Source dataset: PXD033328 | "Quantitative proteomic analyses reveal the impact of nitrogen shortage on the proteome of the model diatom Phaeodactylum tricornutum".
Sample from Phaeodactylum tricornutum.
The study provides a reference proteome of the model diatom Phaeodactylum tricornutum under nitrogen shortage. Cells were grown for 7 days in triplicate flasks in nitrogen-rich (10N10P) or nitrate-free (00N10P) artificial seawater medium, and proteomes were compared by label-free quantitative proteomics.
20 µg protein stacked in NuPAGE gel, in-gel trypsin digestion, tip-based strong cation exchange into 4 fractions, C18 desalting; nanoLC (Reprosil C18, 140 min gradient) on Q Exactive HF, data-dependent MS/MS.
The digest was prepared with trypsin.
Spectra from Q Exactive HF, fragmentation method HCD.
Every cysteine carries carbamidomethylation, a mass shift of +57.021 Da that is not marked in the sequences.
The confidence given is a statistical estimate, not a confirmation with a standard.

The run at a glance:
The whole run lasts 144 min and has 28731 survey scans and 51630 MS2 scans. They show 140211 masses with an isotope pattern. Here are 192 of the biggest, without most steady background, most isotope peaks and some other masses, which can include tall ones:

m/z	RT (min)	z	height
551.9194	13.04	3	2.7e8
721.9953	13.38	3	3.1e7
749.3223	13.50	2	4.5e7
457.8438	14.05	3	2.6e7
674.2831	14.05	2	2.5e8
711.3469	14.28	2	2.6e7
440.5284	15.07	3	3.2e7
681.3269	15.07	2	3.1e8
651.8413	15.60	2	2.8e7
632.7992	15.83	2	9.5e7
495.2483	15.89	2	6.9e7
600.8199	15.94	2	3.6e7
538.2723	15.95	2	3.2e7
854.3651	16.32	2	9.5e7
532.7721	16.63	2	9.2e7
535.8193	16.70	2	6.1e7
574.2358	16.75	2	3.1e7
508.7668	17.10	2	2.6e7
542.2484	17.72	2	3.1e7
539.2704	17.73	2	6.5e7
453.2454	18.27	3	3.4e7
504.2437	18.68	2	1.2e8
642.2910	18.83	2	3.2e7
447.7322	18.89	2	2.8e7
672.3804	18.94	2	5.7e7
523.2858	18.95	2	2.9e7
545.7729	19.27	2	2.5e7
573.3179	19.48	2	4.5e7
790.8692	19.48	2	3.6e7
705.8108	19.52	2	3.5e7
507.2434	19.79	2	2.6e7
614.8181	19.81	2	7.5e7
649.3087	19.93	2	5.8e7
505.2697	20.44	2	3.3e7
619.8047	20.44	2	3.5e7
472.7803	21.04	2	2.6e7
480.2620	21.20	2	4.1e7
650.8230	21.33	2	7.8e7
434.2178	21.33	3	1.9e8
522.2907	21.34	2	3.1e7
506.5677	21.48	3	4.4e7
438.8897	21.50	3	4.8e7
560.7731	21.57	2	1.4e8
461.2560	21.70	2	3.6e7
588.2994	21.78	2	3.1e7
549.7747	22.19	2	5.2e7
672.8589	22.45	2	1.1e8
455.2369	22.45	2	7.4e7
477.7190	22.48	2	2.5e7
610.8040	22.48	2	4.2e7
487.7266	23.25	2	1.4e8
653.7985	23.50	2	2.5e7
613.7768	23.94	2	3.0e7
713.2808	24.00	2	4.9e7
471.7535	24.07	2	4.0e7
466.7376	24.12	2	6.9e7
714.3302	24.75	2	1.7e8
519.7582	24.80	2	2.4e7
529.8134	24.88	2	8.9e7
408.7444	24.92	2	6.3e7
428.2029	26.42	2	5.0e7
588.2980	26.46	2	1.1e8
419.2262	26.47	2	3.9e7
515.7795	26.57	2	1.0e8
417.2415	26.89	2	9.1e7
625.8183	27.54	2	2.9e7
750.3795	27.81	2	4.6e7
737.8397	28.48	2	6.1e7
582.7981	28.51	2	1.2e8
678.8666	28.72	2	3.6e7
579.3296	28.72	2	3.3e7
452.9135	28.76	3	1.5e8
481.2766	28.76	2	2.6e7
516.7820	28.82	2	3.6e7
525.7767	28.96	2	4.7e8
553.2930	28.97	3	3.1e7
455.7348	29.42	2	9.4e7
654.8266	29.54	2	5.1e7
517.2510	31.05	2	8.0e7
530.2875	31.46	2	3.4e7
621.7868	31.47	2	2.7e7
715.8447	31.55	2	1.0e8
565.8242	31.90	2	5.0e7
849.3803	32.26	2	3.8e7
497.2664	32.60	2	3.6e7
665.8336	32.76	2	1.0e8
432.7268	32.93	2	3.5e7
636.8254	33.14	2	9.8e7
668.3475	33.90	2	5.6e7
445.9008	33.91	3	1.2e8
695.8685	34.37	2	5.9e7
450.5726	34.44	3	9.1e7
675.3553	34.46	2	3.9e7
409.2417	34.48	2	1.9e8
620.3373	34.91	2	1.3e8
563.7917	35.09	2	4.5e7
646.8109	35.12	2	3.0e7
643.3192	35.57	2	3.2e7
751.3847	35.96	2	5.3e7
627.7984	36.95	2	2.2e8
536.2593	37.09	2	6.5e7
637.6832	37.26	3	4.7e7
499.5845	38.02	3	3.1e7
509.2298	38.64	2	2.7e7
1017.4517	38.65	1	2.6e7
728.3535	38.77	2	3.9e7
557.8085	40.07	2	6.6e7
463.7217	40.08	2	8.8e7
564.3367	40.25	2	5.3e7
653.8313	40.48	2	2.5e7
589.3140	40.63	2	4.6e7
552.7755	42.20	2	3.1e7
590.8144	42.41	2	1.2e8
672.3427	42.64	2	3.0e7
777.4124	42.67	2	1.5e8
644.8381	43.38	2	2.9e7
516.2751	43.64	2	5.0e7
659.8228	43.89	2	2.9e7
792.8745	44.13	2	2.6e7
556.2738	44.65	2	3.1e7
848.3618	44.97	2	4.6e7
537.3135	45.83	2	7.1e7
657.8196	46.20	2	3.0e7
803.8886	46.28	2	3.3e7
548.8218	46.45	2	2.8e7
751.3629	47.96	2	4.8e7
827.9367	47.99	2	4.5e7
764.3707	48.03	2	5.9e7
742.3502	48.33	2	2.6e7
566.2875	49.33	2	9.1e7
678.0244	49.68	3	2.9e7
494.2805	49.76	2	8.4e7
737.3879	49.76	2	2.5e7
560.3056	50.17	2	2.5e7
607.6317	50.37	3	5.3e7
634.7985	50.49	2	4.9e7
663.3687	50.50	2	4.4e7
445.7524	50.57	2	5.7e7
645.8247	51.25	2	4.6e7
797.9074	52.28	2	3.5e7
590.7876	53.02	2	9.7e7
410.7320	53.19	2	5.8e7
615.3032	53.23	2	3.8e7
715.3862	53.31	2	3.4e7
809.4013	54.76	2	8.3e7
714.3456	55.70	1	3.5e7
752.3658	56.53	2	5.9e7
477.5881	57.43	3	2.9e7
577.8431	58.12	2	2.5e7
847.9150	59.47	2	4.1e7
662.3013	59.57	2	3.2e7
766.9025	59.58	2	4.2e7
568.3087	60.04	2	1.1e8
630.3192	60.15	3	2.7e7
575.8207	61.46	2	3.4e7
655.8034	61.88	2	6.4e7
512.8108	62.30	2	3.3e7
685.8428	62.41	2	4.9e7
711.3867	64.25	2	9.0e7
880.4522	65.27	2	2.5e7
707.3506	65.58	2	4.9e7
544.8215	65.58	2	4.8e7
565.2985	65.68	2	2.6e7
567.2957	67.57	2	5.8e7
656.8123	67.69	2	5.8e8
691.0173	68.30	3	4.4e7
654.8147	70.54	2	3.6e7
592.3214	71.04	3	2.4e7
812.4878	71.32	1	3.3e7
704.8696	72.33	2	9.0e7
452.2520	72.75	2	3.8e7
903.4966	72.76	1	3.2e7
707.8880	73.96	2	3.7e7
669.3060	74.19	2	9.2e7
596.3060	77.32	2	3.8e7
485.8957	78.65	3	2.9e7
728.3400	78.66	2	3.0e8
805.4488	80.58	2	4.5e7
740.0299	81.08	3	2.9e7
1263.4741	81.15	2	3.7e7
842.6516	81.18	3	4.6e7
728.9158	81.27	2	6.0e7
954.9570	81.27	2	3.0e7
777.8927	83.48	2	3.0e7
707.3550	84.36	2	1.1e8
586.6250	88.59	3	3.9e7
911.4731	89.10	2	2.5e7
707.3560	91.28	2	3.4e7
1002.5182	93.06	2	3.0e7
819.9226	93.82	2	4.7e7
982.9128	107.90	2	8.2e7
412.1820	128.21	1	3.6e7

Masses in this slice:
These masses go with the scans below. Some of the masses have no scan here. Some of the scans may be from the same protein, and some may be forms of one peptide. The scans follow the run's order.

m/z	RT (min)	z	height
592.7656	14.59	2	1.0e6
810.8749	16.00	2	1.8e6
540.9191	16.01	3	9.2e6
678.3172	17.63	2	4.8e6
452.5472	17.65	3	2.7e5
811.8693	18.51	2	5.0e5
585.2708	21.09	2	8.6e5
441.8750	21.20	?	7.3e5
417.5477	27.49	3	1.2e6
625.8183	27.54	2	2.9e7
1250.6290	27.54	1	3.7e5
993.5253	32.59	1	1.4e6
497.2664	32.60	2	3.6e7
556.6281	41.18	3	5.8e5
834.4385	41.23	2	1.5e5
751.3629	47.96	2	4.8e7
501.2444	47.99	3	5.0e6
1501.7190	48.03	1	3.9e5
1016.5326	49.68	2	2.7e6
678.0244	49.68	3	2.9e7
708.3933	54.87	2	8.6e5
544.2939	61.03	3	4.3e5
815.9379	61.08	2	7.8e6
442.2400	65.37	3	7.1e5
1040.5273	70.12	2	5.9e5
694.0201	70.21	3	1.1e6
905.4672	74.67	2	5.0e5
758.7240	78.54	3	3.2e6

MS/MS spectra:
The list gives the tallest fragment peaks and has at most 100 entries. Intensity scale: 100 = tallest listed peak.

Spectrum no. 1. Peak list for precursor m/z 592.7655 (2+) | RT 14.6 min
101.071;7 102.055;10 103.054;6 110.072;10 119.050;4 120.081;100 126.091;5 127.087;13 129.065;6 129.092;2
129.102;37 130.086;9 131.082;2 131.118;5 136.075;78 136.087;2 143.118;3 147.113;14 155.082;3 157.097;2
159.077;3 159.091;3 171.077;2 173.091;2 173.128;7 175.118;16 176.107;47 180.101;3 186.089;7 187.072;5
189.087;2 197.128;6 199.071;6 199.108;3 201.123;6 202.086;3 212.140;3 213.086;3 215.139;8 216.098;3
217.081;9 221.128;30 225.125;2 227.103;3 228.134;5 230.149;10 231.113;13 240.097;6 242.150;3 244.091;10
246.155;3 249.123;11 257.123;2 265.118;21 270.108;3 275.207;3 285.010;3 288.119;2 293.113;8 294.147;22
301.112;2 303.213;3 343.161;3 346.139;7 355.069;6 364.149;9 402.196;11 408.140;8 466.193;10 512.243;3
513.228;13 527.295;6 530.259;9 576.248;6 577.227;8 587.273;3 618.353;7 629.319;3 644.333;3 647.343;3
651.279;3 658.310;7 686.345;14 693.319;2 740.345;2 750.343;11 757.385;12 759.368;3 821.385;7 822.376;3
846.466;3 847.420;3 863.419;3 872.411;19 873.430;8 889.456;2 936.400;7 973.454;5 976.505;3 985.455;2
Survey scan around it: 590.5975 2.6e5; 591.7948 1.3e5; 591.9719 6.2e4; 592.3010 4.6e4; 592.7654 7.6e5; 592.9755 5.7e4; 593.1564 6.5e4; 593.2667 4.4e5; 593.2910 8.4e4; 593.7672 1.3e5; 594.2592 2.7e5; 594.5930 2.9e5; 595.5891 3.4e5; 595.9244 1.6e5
ID: FTDAGVQGDM(+15.99)K (high)
From: Protein heat shock protein Hsp70 (HSP70A, B7FQ84)
Ion assignments:
* 120.08 = immonium F
* 129.10 = y(1)-H2O
* 221.13 = a(2)
* 294.15 = y(2)
* 872.41 = y(9)-CH4SO
* 686.35 = y(7)-CH4SO
* 147.11 = y(1)
* 231.11 = b(2)-H2O
* 757.39 = y(8)-CH4SO
* 402.20 = y(4)-CH4SO
* 750.34 = y(7)
* 249.12 = b(2)
* 466.19 = y(4)
* 230.15 = y(2)-CH4SO
* 244.09 = int DAG
* 530.26 = y(5)-CH4SO
* 364.15 = b(3)
* 130.09 = y(1)-NH3
* 577.23 = y(5)-NH3
* 821.39 = y(8)
* 101.07 = immonium Q
* 936.40 = y(9)
* 346.14 = b(3)-H2O
* 576.25 = y(5)-H2O
* 228.13 = int AGV
* 973.45 = y(10)-CH4SO
* 343.16 = int DAGV
* 270.11 = int TDA-H2O
* 288.12 = int TDA
* 301.11 = int QGD
* 693.32 = y(6)

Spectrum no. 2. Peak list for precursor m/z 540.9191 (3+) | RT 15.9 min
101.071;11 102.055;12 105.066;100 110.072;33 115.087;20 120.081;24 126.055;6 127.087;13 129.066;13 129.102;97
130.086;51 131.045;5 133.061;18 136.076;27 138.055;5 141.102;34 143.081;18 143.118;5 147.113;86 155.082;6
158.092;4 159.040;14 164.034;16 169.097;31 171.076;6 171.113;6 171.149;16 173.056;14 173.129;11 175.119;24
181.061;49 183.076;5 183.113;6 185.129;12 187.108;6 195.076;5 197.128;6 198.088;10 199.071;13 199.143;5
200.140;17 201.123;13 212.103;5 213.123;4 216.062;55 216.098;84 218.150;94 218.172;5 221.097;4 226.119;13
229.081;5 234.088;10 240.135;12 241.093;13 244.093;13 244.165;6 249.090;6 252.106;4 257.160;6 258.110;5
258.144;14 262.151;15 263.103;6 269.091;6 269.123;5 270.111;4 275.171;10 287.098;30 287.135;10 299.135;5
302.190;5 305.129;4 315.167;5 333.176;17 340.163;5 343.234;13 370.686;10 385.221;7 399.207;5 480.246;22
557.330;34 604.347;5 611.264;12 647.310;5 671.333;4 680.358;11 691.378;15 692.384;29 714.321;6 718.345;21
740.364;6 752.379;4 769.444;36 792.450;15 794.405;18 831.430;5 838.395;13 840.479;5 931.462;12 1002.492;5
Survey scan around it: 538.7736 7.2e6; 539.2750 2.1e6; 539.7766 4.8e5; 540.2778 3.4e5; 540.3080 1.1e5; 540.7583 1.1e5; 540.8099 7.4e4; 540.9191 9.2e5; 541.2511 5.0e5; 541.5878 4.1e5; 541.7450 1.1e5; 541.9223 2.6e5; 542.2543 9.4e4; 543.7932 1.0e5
ID: SQAAM(+15.99)NAHNTVFDAK (high)
From: Protein heat shock protein Hsp70 (HSP70A, B7FQ84)
Ion assignments:
* 129.10 = y(1)-H2O
* 218.15 = y(2)
* 147.11 = y(1)
* 216.10 = b(2)
* 130.09 = y(1)-NH3
* 110.07 = immonium H
* 120.08 = immonium F
* 480.25 = y(4)
* 794.41 = y(7)
* 200.14 = y(2)-H2O
* 333.18 = y(3)
* 201.12 = y(2)-NH3
* 199.07 = b(2)-NH3
* 931.46 = y(8)
* 680.36 = y(6)
* 101.07 = immonium Q
* 287.14 = b(3)
* 198.09 = b(2)-H2O
* 315.17 = y(3)-H2O
* 1002.49 = y(9)
* 340.16 = b(4)-H2O
* 269.12 = b(3)-H2O
* 270.11 = b(3)-NH3

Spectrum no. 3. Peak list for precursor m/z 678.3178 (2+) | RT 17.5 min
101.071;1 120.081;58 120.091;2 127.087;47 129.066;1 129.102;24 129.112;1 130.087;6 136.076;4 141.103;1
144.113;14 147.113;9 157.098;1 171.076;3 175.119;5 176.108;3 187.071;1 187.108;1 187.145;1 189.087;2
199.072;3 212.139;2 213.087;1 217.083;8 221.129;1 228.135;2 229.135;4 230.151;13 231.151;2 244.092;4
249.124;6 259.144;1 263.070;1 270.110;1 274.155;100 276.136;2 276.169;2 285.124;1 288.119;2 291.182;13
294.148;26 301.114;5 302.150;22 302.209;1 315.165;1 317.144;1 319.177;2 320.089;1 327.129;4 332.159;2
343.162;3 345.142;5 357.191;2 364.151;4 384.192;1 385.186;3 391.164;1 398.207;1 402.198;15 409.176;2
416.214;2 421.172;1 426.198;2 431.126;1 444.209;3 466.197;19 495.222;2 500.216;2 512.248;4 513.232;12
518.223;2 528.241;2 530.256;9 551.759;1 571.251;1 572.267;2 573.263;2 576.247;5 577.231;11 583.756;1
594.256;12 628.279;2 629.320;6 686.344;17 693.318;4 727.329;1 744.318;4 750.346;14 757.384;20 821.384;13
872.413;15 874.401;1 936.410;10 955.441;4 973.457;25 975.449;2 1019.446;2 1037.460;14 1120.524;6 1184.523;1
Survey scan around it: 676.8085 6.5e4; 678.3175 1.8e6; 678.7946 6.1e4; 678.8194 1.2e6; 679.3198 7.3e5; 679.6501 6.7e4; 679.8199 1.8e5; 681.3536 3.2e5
Compared with scan 1, this peptide measures about 171.10 Da heavier. The peaks in common include scan 1's y(1), y(2), y(4), y(6), y(7), y(8) and y(9).
ID: K(+43.01)FTDAGVQGDM(+15.99)K (fairly high)
From: Protein heat shock protein Hsp70 (HSP70A, B7FQ84)
Ion assignments:
* 120.08 = immonium F
* 294.15 = y(2)
* 973.46 = y(10)-CH4SO
* 129.10 = y(1)-H2O
* 302.15 = b(2)-NH3
* 757.38 = y(8)-CH4SO
* 466.20 = y(4)
* 686.34 = y(7)-CH4SO
* 402.20 = y(4)-CH4SO
* 872.41 = y(9)-CH4SO
* 144.11 = a(1)
* 1037.46 = y(10)
* 750.35 = y(7)
* 821.38 = y(8)
* 291.18 = a(2)
* 230.15 = y(2)-CH4SO
* 594.26 = y(5)
* 577.23 = y(5)-NH3
* 936.41 = y(9)
* 530.26 = y(5)-CH4SO
* 147.11 = y(1)
* 130.09 = y(1)-NH3
* 1120.52 = y(11)-CH4SO
* 576.25 = y(5)-H2O
* 345.14 = int TDAG
* 301.11 = int QGD
* 693.32 = y(6)
* 244.09 = int DAG
* 364.15 = int FTD
* 343.16 = int DAGV
* 319.18 = b(2)
* 1019.45 = y(10)-H2O
* 228.14 = int AGV
* 332.16 = b(6)(2+)
* 518.22 = b(4)-NH3
* 288.12 = int TDA
* 276.14 = y(2)-H2O
* 409.18 = y(3)
* 583.76 = y(11)-H2O(2+)
* 101.07 = immonium Q
* 270.11 = int TDA-H2O
* 1184.52 = y(11)
* 320.09 = int GDM(+15.99)
* 391.16 = y(3)-H2O

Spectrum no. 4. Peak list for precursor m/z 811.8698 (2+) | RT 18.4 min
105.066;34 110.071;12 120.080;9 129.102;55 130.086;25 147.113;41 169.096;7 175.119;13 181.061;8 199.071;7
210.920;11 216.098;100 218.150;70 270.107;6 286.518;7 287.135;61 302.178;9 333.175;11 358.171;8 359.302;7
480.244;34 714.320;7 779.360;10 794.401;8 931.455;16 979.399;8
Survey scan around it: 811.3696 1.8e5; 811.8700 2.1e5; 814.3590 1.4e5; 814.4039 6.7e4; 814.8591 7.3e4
ID: SQAAM(+15.99)N(+0.98)AHNTVFDAK selected as M+1 (fairly high); or SQAAM(+15.99)NAHNTVFDAK selected as M+2 (very low)
Deamidation and a 13C precursor both add about 1 Da.
From: Protein heat shock protein Hsp70 (HSP70A, B7FQ84)
Ion assignments (first sequence):
* 216.10 = b(2)
* 218.15 = y(2)
* 287.14 = b(3)
* 129.10 = y(1)-H2O
* 147.11 = y(1)
* 480.24 = y(4)
* 130.09 = y(1)-NH3
* 931.46 = y(8)
* 110.07 = immonium H
* 333.18 = y(3)
* 779.36 = precursor-CH4SO(2+)
* 120.08 = immonium F
* 794.40 = y(7)
* 358.17 = b(4)
* 199.07 = b(2)-NH3
* 270.11 = b(3)-NH3

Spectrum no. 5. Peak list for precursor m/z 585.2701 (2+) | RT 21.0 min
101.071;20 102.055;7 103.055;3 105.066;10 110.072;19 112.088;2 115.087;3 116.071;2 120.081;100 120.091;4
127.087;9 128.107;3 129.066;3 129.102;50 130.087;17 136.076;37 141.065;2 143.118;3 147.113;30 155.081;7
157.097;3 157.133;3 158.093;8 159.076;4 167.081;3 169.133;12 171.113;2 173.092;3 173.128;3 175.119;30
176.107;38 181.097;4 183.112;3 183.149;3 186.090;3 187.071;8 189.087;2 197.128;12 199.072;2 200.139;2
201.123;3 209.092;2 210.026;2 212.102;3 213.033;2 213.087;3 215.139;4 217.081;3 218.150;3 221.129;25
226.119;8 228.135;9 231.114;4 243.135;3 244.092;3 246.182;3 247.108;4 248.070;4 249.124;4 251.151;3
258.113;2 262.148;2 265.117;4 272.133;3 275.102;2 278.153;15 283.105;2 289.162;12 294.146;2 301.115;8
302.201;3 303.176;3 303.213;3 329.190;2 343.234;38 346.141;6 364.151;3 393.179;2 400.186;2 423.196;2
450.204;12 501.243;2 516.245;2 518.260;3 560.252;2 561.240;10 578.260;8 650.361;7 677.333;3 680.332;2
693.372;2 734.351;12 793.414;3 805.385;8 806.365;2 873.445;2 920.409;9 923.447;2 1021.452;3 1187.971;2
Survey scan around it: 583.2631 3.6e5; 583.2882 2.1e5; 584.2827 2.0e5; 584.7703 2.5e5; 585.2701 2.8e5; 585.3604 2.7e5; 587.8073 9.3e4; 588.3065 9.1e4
ID: FTDAGVQGDMK selected as M+1 (high)
From: Protein heat shock protein Hsp70 (HSP70A, B7FQ84)
Ion assignments:
* 120.08 = immonium F
* 129.10 = y(1)-H2O
* 147.11 = y(1)
* 221.13 = a(2)
* 101.07 = immonium Q
* 130.09 = y(1)-NH3
* 278.15 = y(2)
* 734.35 = y(7)
* 450.20 = y(4)
* 561.24 = y(5)-NH3
* 228.14 = int AGV
* 920.41 = y(9)
* 301.12 = int QGD
* 578.26 = y(5)
* 805.39 = y(8)
* 346.14 = b(3)-H2O
* 231.11 = b(2)-H2O
* 249.12 = b(2)
* 677.33 = y(6)
* 244.09 = int DAG
* 1021.45 = y(10)
* 364.15 = b(3)
* 393.18 = y(3)
* 560.25 = y(5)-H2O
* 400.19 = int VQGD

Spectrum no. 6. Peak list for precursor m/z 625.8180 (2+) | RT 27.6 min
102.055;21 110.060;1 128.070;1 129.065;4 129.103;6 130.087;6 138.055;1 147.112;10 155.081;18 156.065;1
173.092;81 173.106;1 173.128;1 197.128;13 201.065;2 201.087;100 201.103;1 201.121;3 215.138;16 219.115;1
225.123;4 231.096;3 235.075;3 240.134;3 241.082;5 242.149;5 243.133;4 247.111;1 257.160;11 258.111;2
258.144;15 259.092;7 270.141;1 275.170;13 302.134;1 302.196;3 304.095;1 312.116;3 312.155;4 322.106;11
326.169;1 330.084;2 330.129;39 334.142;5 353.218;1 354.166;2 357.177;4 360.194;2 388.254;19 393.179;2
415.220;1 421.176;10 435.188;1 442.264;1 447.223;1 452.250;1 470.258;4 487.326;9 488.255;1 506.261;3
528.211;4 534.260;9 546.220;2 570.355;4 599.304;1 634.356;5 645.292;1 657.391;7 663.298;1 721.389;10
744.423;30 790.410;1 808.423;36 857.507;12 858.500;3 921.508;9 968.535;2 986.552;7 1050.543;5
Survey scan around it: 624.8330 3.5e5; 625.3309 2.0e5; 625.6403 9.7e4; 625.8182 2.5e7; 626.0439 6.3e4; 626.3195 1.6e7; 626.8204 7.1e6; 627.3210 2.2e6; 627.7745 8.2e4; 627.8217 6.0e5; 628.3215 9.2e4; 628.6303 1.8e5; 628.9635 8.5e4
ID: AEEISSM(+15.99)VLQK (high)
From: Protein heat shock protein Hsp70 (HSP70A, B7FQ84)
Ion assignments:
* 201.09 = b(2)
* 173.09 = a(2)
* 330.13 = b(3)
* 808.42 = y(7)
* 744.42 = y(7)-CH4SO
* 102.06 = immonium E
* 388.25 = y(3)
* 215.14 = int EI-CO
* 258.14 = y(2)-NH3
* 275.17 = y(2)
* 857.51 = y(8)-CH4SO
* 257.16 = y(2)-H2O
* 322.11 = int SSM(+15.99)
* 147.11 = y(1)
* 421.18 = int SSM(+15.99)V
* 721.39 = y(6)
* 487.33 = y(4)
* 921.51 = y(8)
* 986.55 = y(9)-CH4SO
* 657.39 = y(6)-CH4SO
* 259.09 = int EE
* 130.09 = y(1)-NH3
* 129.10 = y(1)-H2O
* 1050.54 = y(9)
* 334.14 = int SM(+15.99)V
* 634.36 = y(5)
* 242.15 = int LQ
* 241.08 = int EE-H2O
* 225.12 = int EI-H2O
* 243.13 = int EI
* 201.12 = int IS
* 231.10 = int EE-CO
* 235.08 = int SM(+15.99)
* 312.12 = b(3)-H2O
* 360.19 = int M(+15.99)VL
* 790.41 = y(7)-H2O
* 304.10 = int SSM(+15.99)-H2O
* 219.12 = int M(+15.99)V-CO
* 447.22 = int SM(+15.99)VL
* 488.26 = int M(+15.99)VLQ
* 247.11 = int M(+15.99)V
* 452.25 = y(8)-H2O(2+)
* 302.13 = a(3)
* 435.19 = int ISSM(+15.99)
* 173.13 = int IS-CO

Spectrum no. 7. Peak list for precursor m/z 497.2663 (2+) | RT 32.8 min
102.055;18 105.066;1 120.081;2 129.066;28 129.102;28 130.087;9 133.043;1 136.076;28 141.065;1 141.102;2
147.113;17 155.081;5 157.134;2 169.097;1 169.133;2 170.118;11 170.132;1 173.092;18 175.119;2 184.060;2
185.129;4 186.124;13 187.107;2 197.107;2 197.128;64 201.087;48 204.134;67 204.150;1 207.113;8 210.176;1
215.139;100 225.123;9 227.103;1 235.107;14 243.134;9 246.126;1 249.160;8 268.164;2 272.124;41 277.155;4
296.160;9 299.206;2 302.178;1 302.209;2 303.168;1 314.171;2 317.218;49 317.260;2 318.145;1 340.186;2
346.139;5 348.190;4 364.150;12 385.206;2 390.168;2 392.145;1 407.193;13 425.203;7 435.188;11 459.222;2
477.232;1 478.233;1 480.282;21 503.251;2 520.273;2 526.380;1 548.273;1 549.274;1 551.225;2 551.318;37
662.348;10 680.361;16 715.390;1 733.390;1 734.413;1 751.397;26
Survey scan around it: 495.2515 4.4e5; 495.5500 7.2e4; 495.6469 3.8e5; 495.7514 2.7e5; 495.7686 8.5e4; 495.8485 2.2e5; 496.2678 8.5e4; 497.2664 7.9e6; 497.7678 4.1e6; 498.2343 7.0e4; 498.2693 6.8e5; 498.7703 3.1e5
ID: EIAEAYLGK (high)
From: Protein heat shock protein Hsp70 (HSP70A, B7FQ84)
Ion assignments:
* 215.14 = a(2)
* 204.13 = y(2)
* 317.22 = y(3)
* 201.09 = int AE
* 272.12 = int AEA
* 551.32 = y(5)
* 129.10 = y(1)-H2O
* 136.08 = immonium Y
* 751.40 = y(7)
* 480.28 = y(4)
* 173.09 = int AE-CO
* 102.06 = a(1)
* 147.11 = y(1)
* 680.36 = y(6)
* 235.11 = int AY
* 186.12 = y(2)-H2O
* 364.15 = int EAY
* 435.19 = int AEAY
* 662.35 = y(6)-H2O
* 225.12 = b(2)-H2O
* 296.16 = b(3)-H2O
* 130.09 = y(1)-NH3
* 243.13 = b(2)
* 207.11 = int AY-CO
* 249.16 = int YL-CO
* 425.20 = b(4)-H2O
* 346.14 = int EAY-H2O
* 348.19 = int AYL
* 277.16 = int YL
* 185.13 = int IA
* 385.21 = int IAEA
* 187.11 = y(2)-NH3
* 314.17 = b(3)
* 157.13 = int IA-CO
* 299.21 = y(3)-H2O
* 733.39 = y(7)-H2O
* 477.23 = int EAYL

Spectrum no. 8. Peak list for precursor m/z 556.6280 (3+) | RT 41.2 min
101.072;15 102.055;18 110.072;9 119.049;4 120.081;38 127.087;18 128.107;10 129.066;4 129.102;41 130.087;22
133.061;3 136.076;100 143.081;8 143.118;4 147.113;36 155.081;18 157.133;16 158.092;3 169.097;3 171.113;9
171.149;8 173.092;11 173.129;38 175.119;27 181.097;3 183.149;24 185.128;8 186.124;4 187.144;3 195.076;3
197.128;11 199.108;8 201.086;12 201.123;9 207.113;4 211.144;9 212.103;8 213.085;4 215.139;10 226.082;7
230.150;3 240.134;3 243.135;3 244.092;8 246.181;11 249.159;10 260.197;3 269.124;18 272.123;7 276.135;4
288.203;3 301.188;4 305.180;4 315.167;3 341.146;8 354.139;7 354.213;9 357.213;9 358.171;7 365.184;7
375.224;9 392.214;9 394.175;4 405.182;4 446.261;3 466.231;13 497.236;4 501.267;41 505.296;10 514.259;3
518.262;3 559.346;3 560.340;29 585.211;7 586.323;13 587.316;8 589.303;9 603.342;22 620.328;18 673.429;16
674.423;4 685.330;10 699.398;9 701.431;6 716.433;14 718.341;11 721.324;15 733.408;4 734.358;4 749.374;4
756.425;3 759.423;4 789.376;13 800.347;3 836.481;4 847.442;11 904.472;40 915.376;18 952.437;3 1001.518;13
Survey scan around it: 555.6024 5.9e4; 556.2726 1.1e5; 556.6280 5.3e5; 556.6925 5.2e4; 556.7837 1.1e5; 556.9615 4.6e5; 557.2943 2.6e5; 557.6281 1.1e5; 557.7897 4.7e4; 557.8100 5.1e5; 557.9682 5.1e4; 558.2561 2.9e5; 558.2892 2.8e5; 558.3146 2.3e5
ID: M(+15.99)KEIAEAYLGK(+43.01)EVK (fairly high)
From: Protein heat shock protein Hsp70 (HSP70A, B7FQ84)
Ion assignments:
* 136.08 = immonium Y
* 129.10 = y(1)-H2O
* 147.11 = y(1)
* 603.34 = y(5)
* 130.09 = y(1)-NH3
* 102.06 = immonium E
* 716.43 = y(6)
* 789.38 = b(7)
* 586.32 = y(5)-NH3
* 718.34 = b(6)
* 246.18 = y(2)
* 357.21 = y(3)-H2O
* 375.22 = y(3)
* 589.30 = b(5)
* 699.40 = y(6)-NH3
* 358.17 = int GK(+43.01)E
* 272.12 = int AEA
* 405.18 = b(3)
* 276.14 = b(2)
* 952.44 = b(8)
* 518.26 = b(4)

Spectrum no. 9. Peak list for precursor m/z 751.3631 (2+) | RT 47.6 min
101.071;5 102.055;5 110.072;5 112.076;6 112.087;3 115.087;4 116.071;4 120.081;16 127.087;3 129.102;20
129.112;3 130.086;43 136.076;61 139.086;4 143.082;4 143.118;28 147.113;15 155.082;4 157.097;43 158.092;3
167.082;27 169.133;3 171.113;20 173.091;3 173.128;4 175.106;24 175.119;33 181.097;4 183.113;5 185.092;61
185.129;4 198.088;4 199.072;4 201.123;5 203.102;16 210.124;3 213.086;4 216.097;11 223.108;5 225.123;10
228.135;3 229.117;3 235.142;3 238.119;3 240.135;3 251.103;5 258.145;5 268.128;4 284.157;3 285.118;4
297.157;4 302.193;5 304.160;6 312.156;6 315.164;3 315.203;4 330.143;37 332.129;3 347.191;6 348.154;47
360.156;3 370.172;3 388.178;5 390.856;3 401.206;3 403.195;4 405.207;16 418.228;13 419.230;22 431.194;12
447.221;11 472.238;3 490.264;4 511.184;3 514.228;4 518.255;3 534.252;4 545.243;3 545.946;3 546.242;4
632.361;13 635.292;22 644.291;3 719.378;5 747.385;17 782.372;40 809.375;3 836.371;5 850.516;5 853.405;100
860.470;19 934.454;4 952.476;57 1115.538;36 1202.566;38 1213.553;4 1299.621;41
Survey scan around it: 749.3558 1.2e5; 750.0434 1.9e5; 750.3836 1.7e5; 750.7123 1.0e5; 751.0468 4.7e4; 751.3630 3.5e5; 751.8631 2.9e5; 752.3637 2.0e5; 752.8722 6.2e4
ID: TTPSYVAFTETER (high)
From: Protein heat shock protein Hsp70 (HSP70A, B7FQ84)
Ion assignments:
* 853.41 = y(7)
* 136.08 = immonium Y
* 185.09 = b(2)-H2O
* 952.48 = y(8)
* 348.15 = int PSY
* 1299.62 = y(11)
* 782.37 = y(6)
* 1202.57 = y(10)
* 330.14 = int PSY-H2O
* 1115.54 = y(9)
* 175.12 = y(1)
* 143.12 = int VA-CO
* 175.11 = a(2)
* 419.23 = int VAFT
* 635.29 = y(5)
* 171.11 = int VA
* 120.08 = immonium F
* 203.10 = b(2)
* 405.21 = y(3)
* 447.22 = int PSYV
* 304.16 = y(2)
* 388.18 = y(3)-NH3
* 102.06 = immonium E
* 251.10 = int SY
* 836.37 = y(7)-NH3
* 223.11 = int SY-CO
* 534.25 = y(4)
* 934.45 = y(8)-H2O
* 158.09 = y(1)-NH3
* 129.11 = immonium R
* 112.09 = immonium R-NH3

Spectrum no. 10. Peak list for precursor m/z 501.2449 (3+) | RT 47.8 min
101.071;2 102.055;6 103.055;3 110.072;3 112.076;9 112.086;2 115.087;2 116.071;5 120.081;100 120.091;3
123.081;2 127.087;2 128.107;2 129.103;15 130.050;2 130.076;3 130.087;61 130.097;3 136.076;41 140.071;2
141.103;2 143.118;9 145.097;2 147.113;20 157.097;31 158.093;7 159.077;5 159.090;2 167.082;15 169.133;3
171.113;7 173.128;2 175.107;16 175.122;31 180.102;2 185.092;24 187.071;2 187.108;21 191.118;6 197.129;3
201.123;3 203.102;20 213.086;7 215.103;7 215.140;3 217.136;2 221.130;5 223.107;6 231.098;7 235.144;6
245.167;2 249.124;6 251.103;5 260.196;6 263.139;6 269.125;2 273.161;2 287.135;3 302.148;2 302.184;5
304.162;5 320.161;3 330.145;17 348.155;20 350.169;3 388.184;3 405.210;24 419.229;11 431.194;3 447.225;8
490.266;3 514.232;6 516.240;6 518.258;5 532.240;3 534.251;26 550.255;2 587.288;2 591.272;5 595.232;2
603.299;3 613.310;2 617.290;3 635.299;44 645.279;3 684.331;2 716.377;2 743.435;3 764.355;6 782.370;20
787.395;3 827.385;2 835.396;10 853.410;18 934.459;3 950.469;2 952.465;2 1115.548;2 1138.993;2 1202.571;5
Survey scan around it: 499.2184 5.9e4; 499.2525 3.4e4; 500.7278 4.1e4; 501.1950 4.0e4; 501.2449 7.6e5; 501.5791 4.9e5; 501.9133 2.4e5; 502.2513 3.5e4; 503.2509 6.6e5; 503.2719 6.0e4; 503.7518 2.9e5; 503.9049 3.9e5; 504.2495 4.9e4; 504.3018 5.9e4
The same neutral mass as scan 9, in a different charge state and at about the same time. Shared peaks include that scan's y(3), y(4), y(5), y(6), y(7), y(8), y(9) and y(10).
ID: TTPSYVAFTETER (high)
From: Protein heat shock protein Hsp70 (HSP70A, B7FQ84)
Ion assignments:
* 120.08 = immonium F
* 635.30 = y(5)
* 136.08 = immonium Y
* 175.12 = y(1)
* 534.25 = y(4)
* 405.21 = y(3)
* 185.09 = b(2)-H2O
* 203.10 = b(2)
* 782.37 = y(6)
* 348.16 = int PSY
* 853.41 = y(7)
* 330.15 = int PSY-H2O
* 175.11 = a(2)
* 419.23 = int VAFT
* 835.40 = y(7)-H2O
* 143.12 = int VA-CO
* 447.23 = int PSYV
* 213.09 = int TE-H2O
* 171.11 = int VA
* 158.09 = y(1)-NH3
* 231.10 = int TE
* 223.11 = int SY-CO
* 249.12 = int FT
* 764.36 = y(6)-H2O
* 263.14 = int YV
* 235.14 = int YV-CO
* 516.24 = y(4)-H2O
* 102.06 = immonium E
* 1202.57 = y(10)
* 518.26 = int PSYVA
* 251.10 = int SY
* 304.16 = y(2)
* 221.13 = int FT-CO
* 532.24 = b(5)-H2O
* 287.14 = y(2)-NH3
* 388.18 = y(3)-NH3
* 350.17 = int SYV
* 320.16 = int AFT
* 934.46 = y(8)-H2O
* 617.29 = y(5)-H2O
* 1115.55 = y(9)
* 952.47 = y(8)
* 302.15 = int AFT-H2O
* 550.26 = b(5)
* 112.09 = immonium R-NH3
* 950.47 = b(9)-H2O

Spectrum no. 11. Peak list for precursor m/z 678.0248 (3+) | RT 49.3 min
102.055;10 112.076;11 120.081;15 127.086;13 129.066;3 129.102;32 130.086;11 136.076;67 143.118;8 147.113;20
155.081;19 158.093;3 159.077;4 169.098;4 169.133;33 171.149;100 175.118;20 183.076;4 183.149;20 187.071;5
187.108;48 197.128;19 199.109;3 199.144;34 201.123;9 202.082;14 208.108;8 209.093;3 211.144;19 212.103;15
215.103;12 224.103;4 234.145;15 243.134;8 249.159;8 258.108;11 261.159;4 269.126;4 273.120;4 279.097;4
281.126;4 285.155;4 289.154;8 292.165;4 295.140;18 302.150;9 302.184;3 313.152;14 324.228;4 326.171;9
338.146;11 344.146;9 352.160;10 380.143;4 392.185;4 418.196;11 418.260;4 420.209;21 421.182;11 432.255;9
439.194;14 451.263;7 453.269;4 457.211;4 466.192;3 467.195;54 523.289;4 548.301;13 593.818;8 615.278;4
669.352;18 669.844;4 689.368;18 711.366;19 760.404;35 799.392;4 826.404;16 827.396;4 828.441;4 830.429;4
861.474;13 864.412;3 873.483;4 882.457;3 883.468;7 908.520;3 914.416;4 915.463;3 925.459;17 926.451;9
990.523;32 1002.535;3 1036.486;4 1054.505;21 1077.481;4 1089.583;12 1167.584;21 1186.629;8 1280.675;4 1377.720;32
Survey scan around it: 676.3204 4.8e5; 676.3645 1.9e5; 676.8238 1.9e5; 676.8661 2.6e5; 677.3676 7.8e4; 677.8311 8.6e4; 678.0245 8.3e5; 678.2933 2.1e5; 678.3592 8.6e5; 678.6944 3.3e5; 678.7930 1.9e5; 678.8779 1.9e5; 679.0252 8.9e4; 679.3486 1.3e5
ID: VVSGPGGTPIIEVDYKGESK (high)
From: Protein heat shock protein Hsp70 (HSP70A, B7FQ84)
Ion assignments:
* 171.15 = a(2)
* 136.08 = immonium Y
* 199.14 = b(2)
* 129.10 = y(1)-H2O
* 1377.72 = y(12)
* 420.21 = y(4)
* 1054.51 = y(9)
* 1167.58 = y(10)
* 147.11 = y(1)
* 711.37 = y(6)
* 689.37 = y(12)(2+)
* 925.46 = y(8)
* 826.40 = y(7)
* 212.10 = int GPG
* 234.15 = y(2)
* 313.15 = int PGGT
* 548.30 = y(5)
* 1089.58 = b(12)-H2O
* 130.09 = y(1)-NH3
* 102.06 = immonium E
* 344.15 = int EVD
* 324.23 = int PII
* 1036.49 = y(9)-H2O
* 1280.68 = y(11)
* 453.27 = int PIIE
* 523.29 = int PGGTPI
* 269.13 = int GPGG

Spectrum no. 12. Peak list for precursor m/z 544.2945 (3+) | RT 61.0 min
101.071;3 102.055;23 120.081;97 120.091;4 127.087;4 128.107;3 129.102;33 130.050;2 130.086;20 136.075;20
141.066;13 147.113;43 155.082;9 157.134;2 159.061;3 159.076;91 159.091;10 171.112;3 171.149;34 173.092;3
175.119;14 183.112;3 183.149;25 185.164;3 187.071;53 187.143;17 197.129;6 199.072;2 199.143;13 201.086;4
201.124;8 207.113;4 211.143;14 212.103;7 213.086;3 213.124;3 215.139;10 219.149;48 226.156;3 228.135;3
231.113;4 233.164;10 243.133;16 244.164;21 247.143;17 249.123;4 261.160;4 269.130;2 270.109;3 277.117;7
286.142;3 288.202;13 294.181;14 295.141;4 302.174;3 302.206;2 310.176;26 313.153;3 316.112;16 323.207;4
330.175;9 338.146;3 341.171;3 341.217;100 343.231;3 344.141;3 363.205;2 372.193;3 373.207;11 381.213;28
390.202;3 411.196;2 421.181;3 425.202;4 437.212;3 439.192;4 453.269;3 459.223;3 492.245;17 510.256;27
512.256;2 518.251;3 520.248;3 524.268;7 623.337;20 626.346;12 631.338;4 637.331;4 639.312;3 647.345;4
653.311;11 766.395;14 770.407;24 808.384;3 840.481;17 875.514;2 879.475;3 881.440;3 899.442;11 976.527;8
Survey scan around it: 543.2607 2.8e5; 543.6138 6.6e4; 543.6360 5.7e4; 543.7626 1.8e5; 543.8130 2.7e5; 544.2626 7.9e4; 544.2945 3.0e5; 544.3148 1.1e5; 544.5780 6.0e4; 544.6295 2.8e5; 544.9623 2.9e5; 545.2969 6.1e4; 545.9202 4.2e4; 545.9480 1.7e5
Relative to scan 11, this peptide measures about 401.19 Da lighter. The peaks in common include that scan's b(2) and y(1). Shifted by that mass: that scan's y(6) to 310.18 (y(2) here), y(7) to 425.20 (y(3) here), y(8) to 524.27 (y(4) here), y(9) to 653.31 (y(5) here), y(10) to 766.40 (y(6) here).
ID: VVSGPGGTPIIEVDYK (high)
From: Protein heat shock protein Hsp70 (HSP70A, B7FQ84)
Ion assignments:
* 147.11 = y(1)
* 171.15 = a(2)
* 129.10 = y(1)-H2O
* 310.18 = y(2)
* 102.06 = immonium E
* 136.08 = immonium Y
* 130.09 = y(1)-NH3
* 766.40 = y(6)
* 199.14 = b(2)
* 653.31 = y(5)
* 976.53 = y(8)
* 524.27 = y(4)
* 425.20 = y(3)
* 637.33 = b(8)-H2O
* 879.48 = y(7)

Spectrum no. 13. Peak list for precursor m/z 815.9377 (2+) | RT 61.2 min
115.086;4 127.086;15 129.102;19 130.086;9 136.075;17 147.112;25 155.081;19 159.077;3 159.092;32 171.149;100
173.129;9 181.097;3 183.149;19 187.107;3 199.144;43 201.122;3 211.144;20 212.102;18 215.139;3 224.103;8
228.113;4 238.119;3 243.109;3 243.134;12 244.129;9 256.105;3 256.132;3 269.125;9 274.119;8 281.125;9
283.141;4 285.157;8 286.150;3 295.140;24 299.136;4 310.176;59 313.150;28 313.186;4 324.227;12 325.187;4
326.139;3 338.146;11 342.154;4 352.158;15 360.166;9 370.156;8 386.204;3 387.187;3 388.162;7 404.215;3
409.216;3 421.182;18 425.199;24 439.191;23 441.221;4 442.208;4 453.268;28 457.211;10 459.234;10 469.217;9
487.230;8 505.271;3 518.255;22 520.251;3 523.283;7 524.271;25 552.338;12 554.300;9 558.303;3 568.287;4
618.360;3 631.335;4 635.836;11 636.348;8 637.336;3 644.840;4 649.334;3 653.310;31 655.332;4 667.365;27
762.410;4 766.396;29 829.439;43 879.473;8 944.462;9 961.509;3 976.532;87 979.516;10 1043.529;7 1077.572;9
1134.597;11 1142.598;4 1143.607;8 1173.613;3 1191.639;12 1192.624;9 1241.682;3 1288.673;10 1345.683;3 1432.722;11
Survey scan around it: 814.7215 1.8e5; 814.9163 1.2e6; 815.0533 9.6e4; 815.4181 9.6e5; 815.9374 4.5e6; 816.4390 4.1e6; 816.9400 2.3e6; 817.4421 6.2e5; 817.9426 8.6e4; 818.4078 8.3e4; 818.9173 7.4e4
The same neutral mass as scan 12, at another charge and at about the same time. Shared peaks include that scan's y(1), y(2), y(3), y(4), y(5), y(6), y(7) and y(8).
ID: VVSGPGGTPIIEVDYK (high)
From: Protein heat shock protein Hsp70 (HSP70A, B7FQ84)
Ion assignments:
* 171.15 = a(2)
* 976.53 = y(8)
* 310.18 = y(2)
* 199.14 = b(2)
* 653.31 = y(5)
* 766.40 = y(6)
* 453.27 = int PIIE
* 313.15 = int PGGT
* 667.37 = int PIIEVD
* 524.27 = y(4)
* 147.11 = y(1)
* 425.20 = y(3)
* 211.14 = int PI
* 155.08 = int GP
* 183.15 = int PI-CO
* 129.10 = y(1)-H2O
* 212.10 = int GPG
* 136.08 = immonium Y
* 127.09 = int GP-CO
* 324.23 = int PII
* 1191.64 = y(11)
* 552.34 = int PIIEV
* 243.13 = int IE
* 1432.72 = y(14)
* 635.84 = y(12)-H2O(2+)
* 1134.60 = y(10)
* 1288.67 = y(12)
* 269.13 = int GPGG
* 1077.57 = y(9)
* 130.09 = y(1)-NH3
* 554.30 = b(7)
* 244.13 = int VSG
* 879.47 = y(7)
* 523.28 = int PGGTPI
* 644.84 = y(12)(2+)
* 299.14 = int SGPG
* 325.19 = b(4)-H2O
* 655.33 = b(8)
* 159.08 = int GT
* 215.14 = int IE-CO
* 1345.68 = y(13)
* 187.11 = int VS
* 637.34 = b(8)-H2O
* 1173.61 = y(11)-H2O

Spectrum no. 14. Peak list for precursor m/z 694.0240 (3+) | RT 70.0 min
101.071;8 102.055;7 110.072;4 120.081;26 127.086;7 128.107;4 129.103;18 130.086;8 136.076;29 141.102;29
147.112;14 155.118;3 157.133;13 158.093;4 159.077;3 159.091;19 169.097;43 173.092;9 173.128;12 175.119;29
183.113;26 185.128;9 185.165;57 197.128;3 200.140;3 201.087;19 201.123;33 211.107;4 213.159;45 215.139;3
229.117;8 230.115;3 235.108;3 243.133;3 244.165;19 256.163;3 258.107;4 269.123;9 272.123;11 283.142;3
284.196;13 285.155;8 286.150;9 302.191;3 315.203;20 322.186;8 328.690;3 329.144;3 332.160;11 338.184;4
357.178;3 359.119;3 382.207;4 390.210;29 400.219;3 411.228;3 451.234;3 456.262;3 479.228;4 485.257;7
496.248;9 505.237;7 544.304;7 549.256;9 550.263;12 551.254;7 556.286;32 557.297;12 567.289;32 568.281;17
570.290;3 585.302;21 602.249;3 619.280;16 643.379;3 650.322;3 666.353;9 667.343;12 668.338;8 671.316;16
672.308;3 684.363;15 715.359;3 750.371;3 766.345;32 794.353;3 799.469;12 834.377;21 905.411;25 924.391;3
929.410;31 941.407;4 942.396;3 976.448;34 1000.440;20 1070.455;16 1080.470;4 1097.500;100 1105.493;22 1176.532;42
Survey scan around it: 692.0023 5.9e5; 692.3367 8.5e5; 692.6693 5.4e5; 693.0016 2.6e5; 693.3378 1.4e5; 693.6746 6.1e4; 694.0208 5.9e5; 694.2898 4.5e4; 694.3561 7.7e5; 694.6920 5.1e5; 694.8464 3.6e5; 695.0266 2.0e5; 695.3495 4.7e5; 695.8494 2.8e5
ID: EVK(+43.01)NAVVTVPAYFNDSQR (fairly high)
From: Protein heat shock protein Hsp70 (HSP70A, B7FQ84)
Ion assignments:
* 1097.50 = y(9)
* 201.12 = a(2)
* 567.29 = b(5)-H2O
* 766.35 = y(6)
* 929.41 = y(7)
* 136.08 = immonium Y
* 390.21 = y(3)
* 175.12 = y(1)
* 120.08 = immonium F
* 585.30 = b(5)
* 1000.44 = y(8)
* 568.28 = b(5)-NH3
* 619.28 = y(5)
* 684.36 = b(6)
* 667.34 = b(6)-NH3
* 332.16 = int PAY
* 549.26 = y(9)(2+)
* 286.15 = y(2)-NH3
* 666.35 = b(6)-H2O
* 496.25 = b(4)-H2O
* 101.07 = immonium Q
* 229.12 = b(2)
* 285.16 = int NAV
* 102.06 = a(1)
* 505.24 = y(4)
* 1080.47 = y(9)-NH3
* 211.11 = b(2)-H2O
* 382.21 = b(3)-H2O
* 479.23 = int PAYF
* 158.09 = y(1)-NH3
* 400.22 = b(3)
* 602.25 = y(5)-NH3

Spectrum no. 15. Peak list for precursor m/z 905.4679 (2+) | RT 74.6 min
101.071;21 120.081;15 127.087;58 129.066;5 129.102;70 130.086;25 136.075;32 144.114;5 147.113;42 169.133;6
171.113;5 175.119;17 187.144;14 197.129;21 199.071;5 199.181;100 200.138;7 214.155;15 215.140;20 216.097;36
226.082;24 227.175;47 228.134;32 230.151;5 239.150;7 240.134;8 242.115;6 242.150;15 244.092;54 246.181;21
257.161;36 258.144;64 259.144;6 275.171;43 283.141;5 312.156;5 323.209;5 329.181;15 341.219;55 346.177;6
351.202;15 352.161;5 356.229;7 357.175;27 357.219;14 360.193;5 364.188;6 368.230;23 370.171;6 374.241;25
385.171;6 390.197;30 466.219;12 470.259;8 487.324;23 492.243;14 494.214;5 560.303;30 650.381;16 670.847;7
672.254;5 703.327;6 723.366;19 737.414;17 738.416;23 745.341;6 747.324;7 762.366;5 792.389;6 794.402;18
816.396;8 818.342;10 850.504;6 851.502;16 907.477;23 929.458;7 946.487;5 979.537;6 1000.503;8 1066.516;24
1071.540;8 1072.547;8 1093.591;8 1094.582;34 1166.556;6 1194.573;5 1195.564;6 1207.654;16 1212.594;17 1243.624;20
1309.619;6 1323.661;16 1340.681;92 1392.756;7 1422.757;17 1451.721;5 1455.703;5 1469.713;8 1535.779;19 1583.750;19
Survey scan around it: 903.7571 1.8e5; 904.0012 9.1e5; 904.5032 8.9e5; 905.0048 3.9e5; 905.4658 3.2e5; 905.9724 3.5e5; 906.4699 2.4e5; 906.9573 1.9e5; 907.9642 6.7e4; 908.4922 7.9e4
ID: unassigned

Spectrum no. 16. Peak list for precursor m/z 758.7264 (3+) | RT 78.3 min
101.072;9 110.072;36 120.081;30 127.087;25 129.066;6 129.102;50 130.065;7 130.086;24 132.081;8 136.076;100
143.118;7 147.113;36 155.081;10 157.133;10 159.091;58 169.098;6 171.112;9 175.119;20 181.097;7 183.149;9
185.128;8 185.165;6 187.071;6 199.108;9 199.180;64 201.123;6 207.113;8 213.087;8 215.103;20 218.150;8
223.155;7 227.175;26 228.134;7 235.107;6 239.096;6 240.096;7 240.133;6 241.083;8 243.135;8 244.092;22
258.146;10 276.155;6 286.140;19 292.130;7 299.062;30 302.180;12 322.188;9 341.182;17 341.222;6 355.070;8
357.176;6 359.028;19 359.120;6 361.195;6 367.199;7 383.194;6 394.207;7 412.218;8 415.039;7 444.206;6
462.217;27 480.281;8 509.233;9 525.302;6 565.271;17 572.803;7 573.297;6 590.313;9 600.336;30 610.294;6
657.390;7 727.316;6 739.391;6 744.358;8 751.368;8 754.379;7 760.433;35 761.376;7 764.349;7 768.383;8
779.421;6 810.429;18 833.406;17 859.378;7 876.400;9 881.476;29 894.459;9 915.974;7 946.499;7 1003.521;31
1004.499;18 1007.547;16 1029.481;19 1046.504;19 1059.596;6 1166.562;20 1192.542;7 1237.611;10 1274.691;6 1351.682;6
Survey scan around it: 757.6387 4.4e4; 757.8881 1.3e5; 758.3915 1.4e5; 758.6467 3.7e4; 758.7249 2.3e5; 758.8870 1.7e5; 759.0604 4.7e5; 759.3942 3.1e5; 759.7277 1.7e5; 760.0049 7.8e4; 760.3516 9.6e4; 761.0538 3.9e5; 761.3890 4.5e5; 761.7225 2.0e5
ID: no reliable match

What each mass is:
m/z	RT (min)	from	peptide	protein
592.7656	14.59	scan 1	FTDAGVQGDM(+15.99)K	HSP70A
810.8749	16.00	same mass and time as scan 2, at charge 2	SQAAM(+15.99)NAHNTVFDAK	HSP70A
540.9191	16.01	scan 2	SQAAM(+15.99)NAHNTVFDAK	HSP70A
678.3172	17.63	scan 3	K(+43.01)FTDAGVQGDM(+15.99)K	HSP70A
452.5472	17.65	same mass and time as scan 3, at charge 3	K(+43.01)FTDAGVQGDM(+15.99)K	HSP70A
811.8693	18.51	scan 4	SQAAM(+15.99)N(+0.98)AHNTVFDAK selected as M+1	HSP70A
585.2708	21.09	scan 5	FTDAGVQGDMK selected as M+1	HSP70A
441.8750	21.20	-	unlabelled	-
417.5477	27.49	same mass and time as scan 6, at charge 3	AEEISSM(+15.99)VLQK	HSP70A
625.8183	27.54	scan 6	AEEISSM(+15.99)VLQK	HSP70A
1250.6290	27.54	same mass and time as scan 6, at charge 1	AEEISSM(+15.99)VLQK	HSP70A
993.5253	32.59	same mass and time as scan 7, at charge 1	EIAEAYLGK	HSP70A
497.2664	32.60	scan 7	EIAEAYLGK	HSP70A
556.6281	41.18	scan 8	M(+15.99)KEIAEAYLGK(+43.01)EVK	HSP70A
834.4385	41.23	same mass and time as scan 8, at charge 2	M(+15.99)KEIAEAYLGK(+43.01)EVK	HSP70A
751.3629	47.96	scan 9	TTPSYVAFTETER	HSP70A
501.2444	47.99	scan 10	TTPSYVAFTETER	HSP70A
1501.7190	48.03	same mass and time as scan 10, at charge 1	TTPSYVAFTETER	HSP70A
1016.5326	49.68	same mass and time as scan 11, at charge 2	VVSGPGGTPIIEVDYKGESK	HSP70A
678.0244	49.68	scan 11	VVSGPGGTPIIEVDYKGESK	HSP70A
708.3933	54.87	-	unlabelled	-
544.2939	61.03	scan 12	VVSGPGGTPIIEVDYK	HSP70A
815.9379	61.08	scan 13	VVSGPGGTPIIEVDYK	HSP70A
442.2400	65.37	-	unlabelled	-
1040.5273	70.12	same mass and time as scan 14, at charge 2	EVK(+43.01)NAVVTVPAYFNDSQR	HSP70A
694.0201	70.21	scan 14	EVK(+43.01)NAVVTVPAYFNDSQR	HSP70A
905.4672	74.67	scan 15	unlabelled	-
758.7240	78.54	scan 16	unlabelled	-

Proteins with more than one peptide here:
- Scans 1, 2, 3, 4, 5, 6, 7, 8, 9, 10, 11, 12, 13 and 14: 10 peptides of Protein heat shock protein Hsp70 (HSP70A, B7FQ84). These scans cover residues 38-50, 58-72, 78-89, 95-114 and 118-157 of its 653 residues.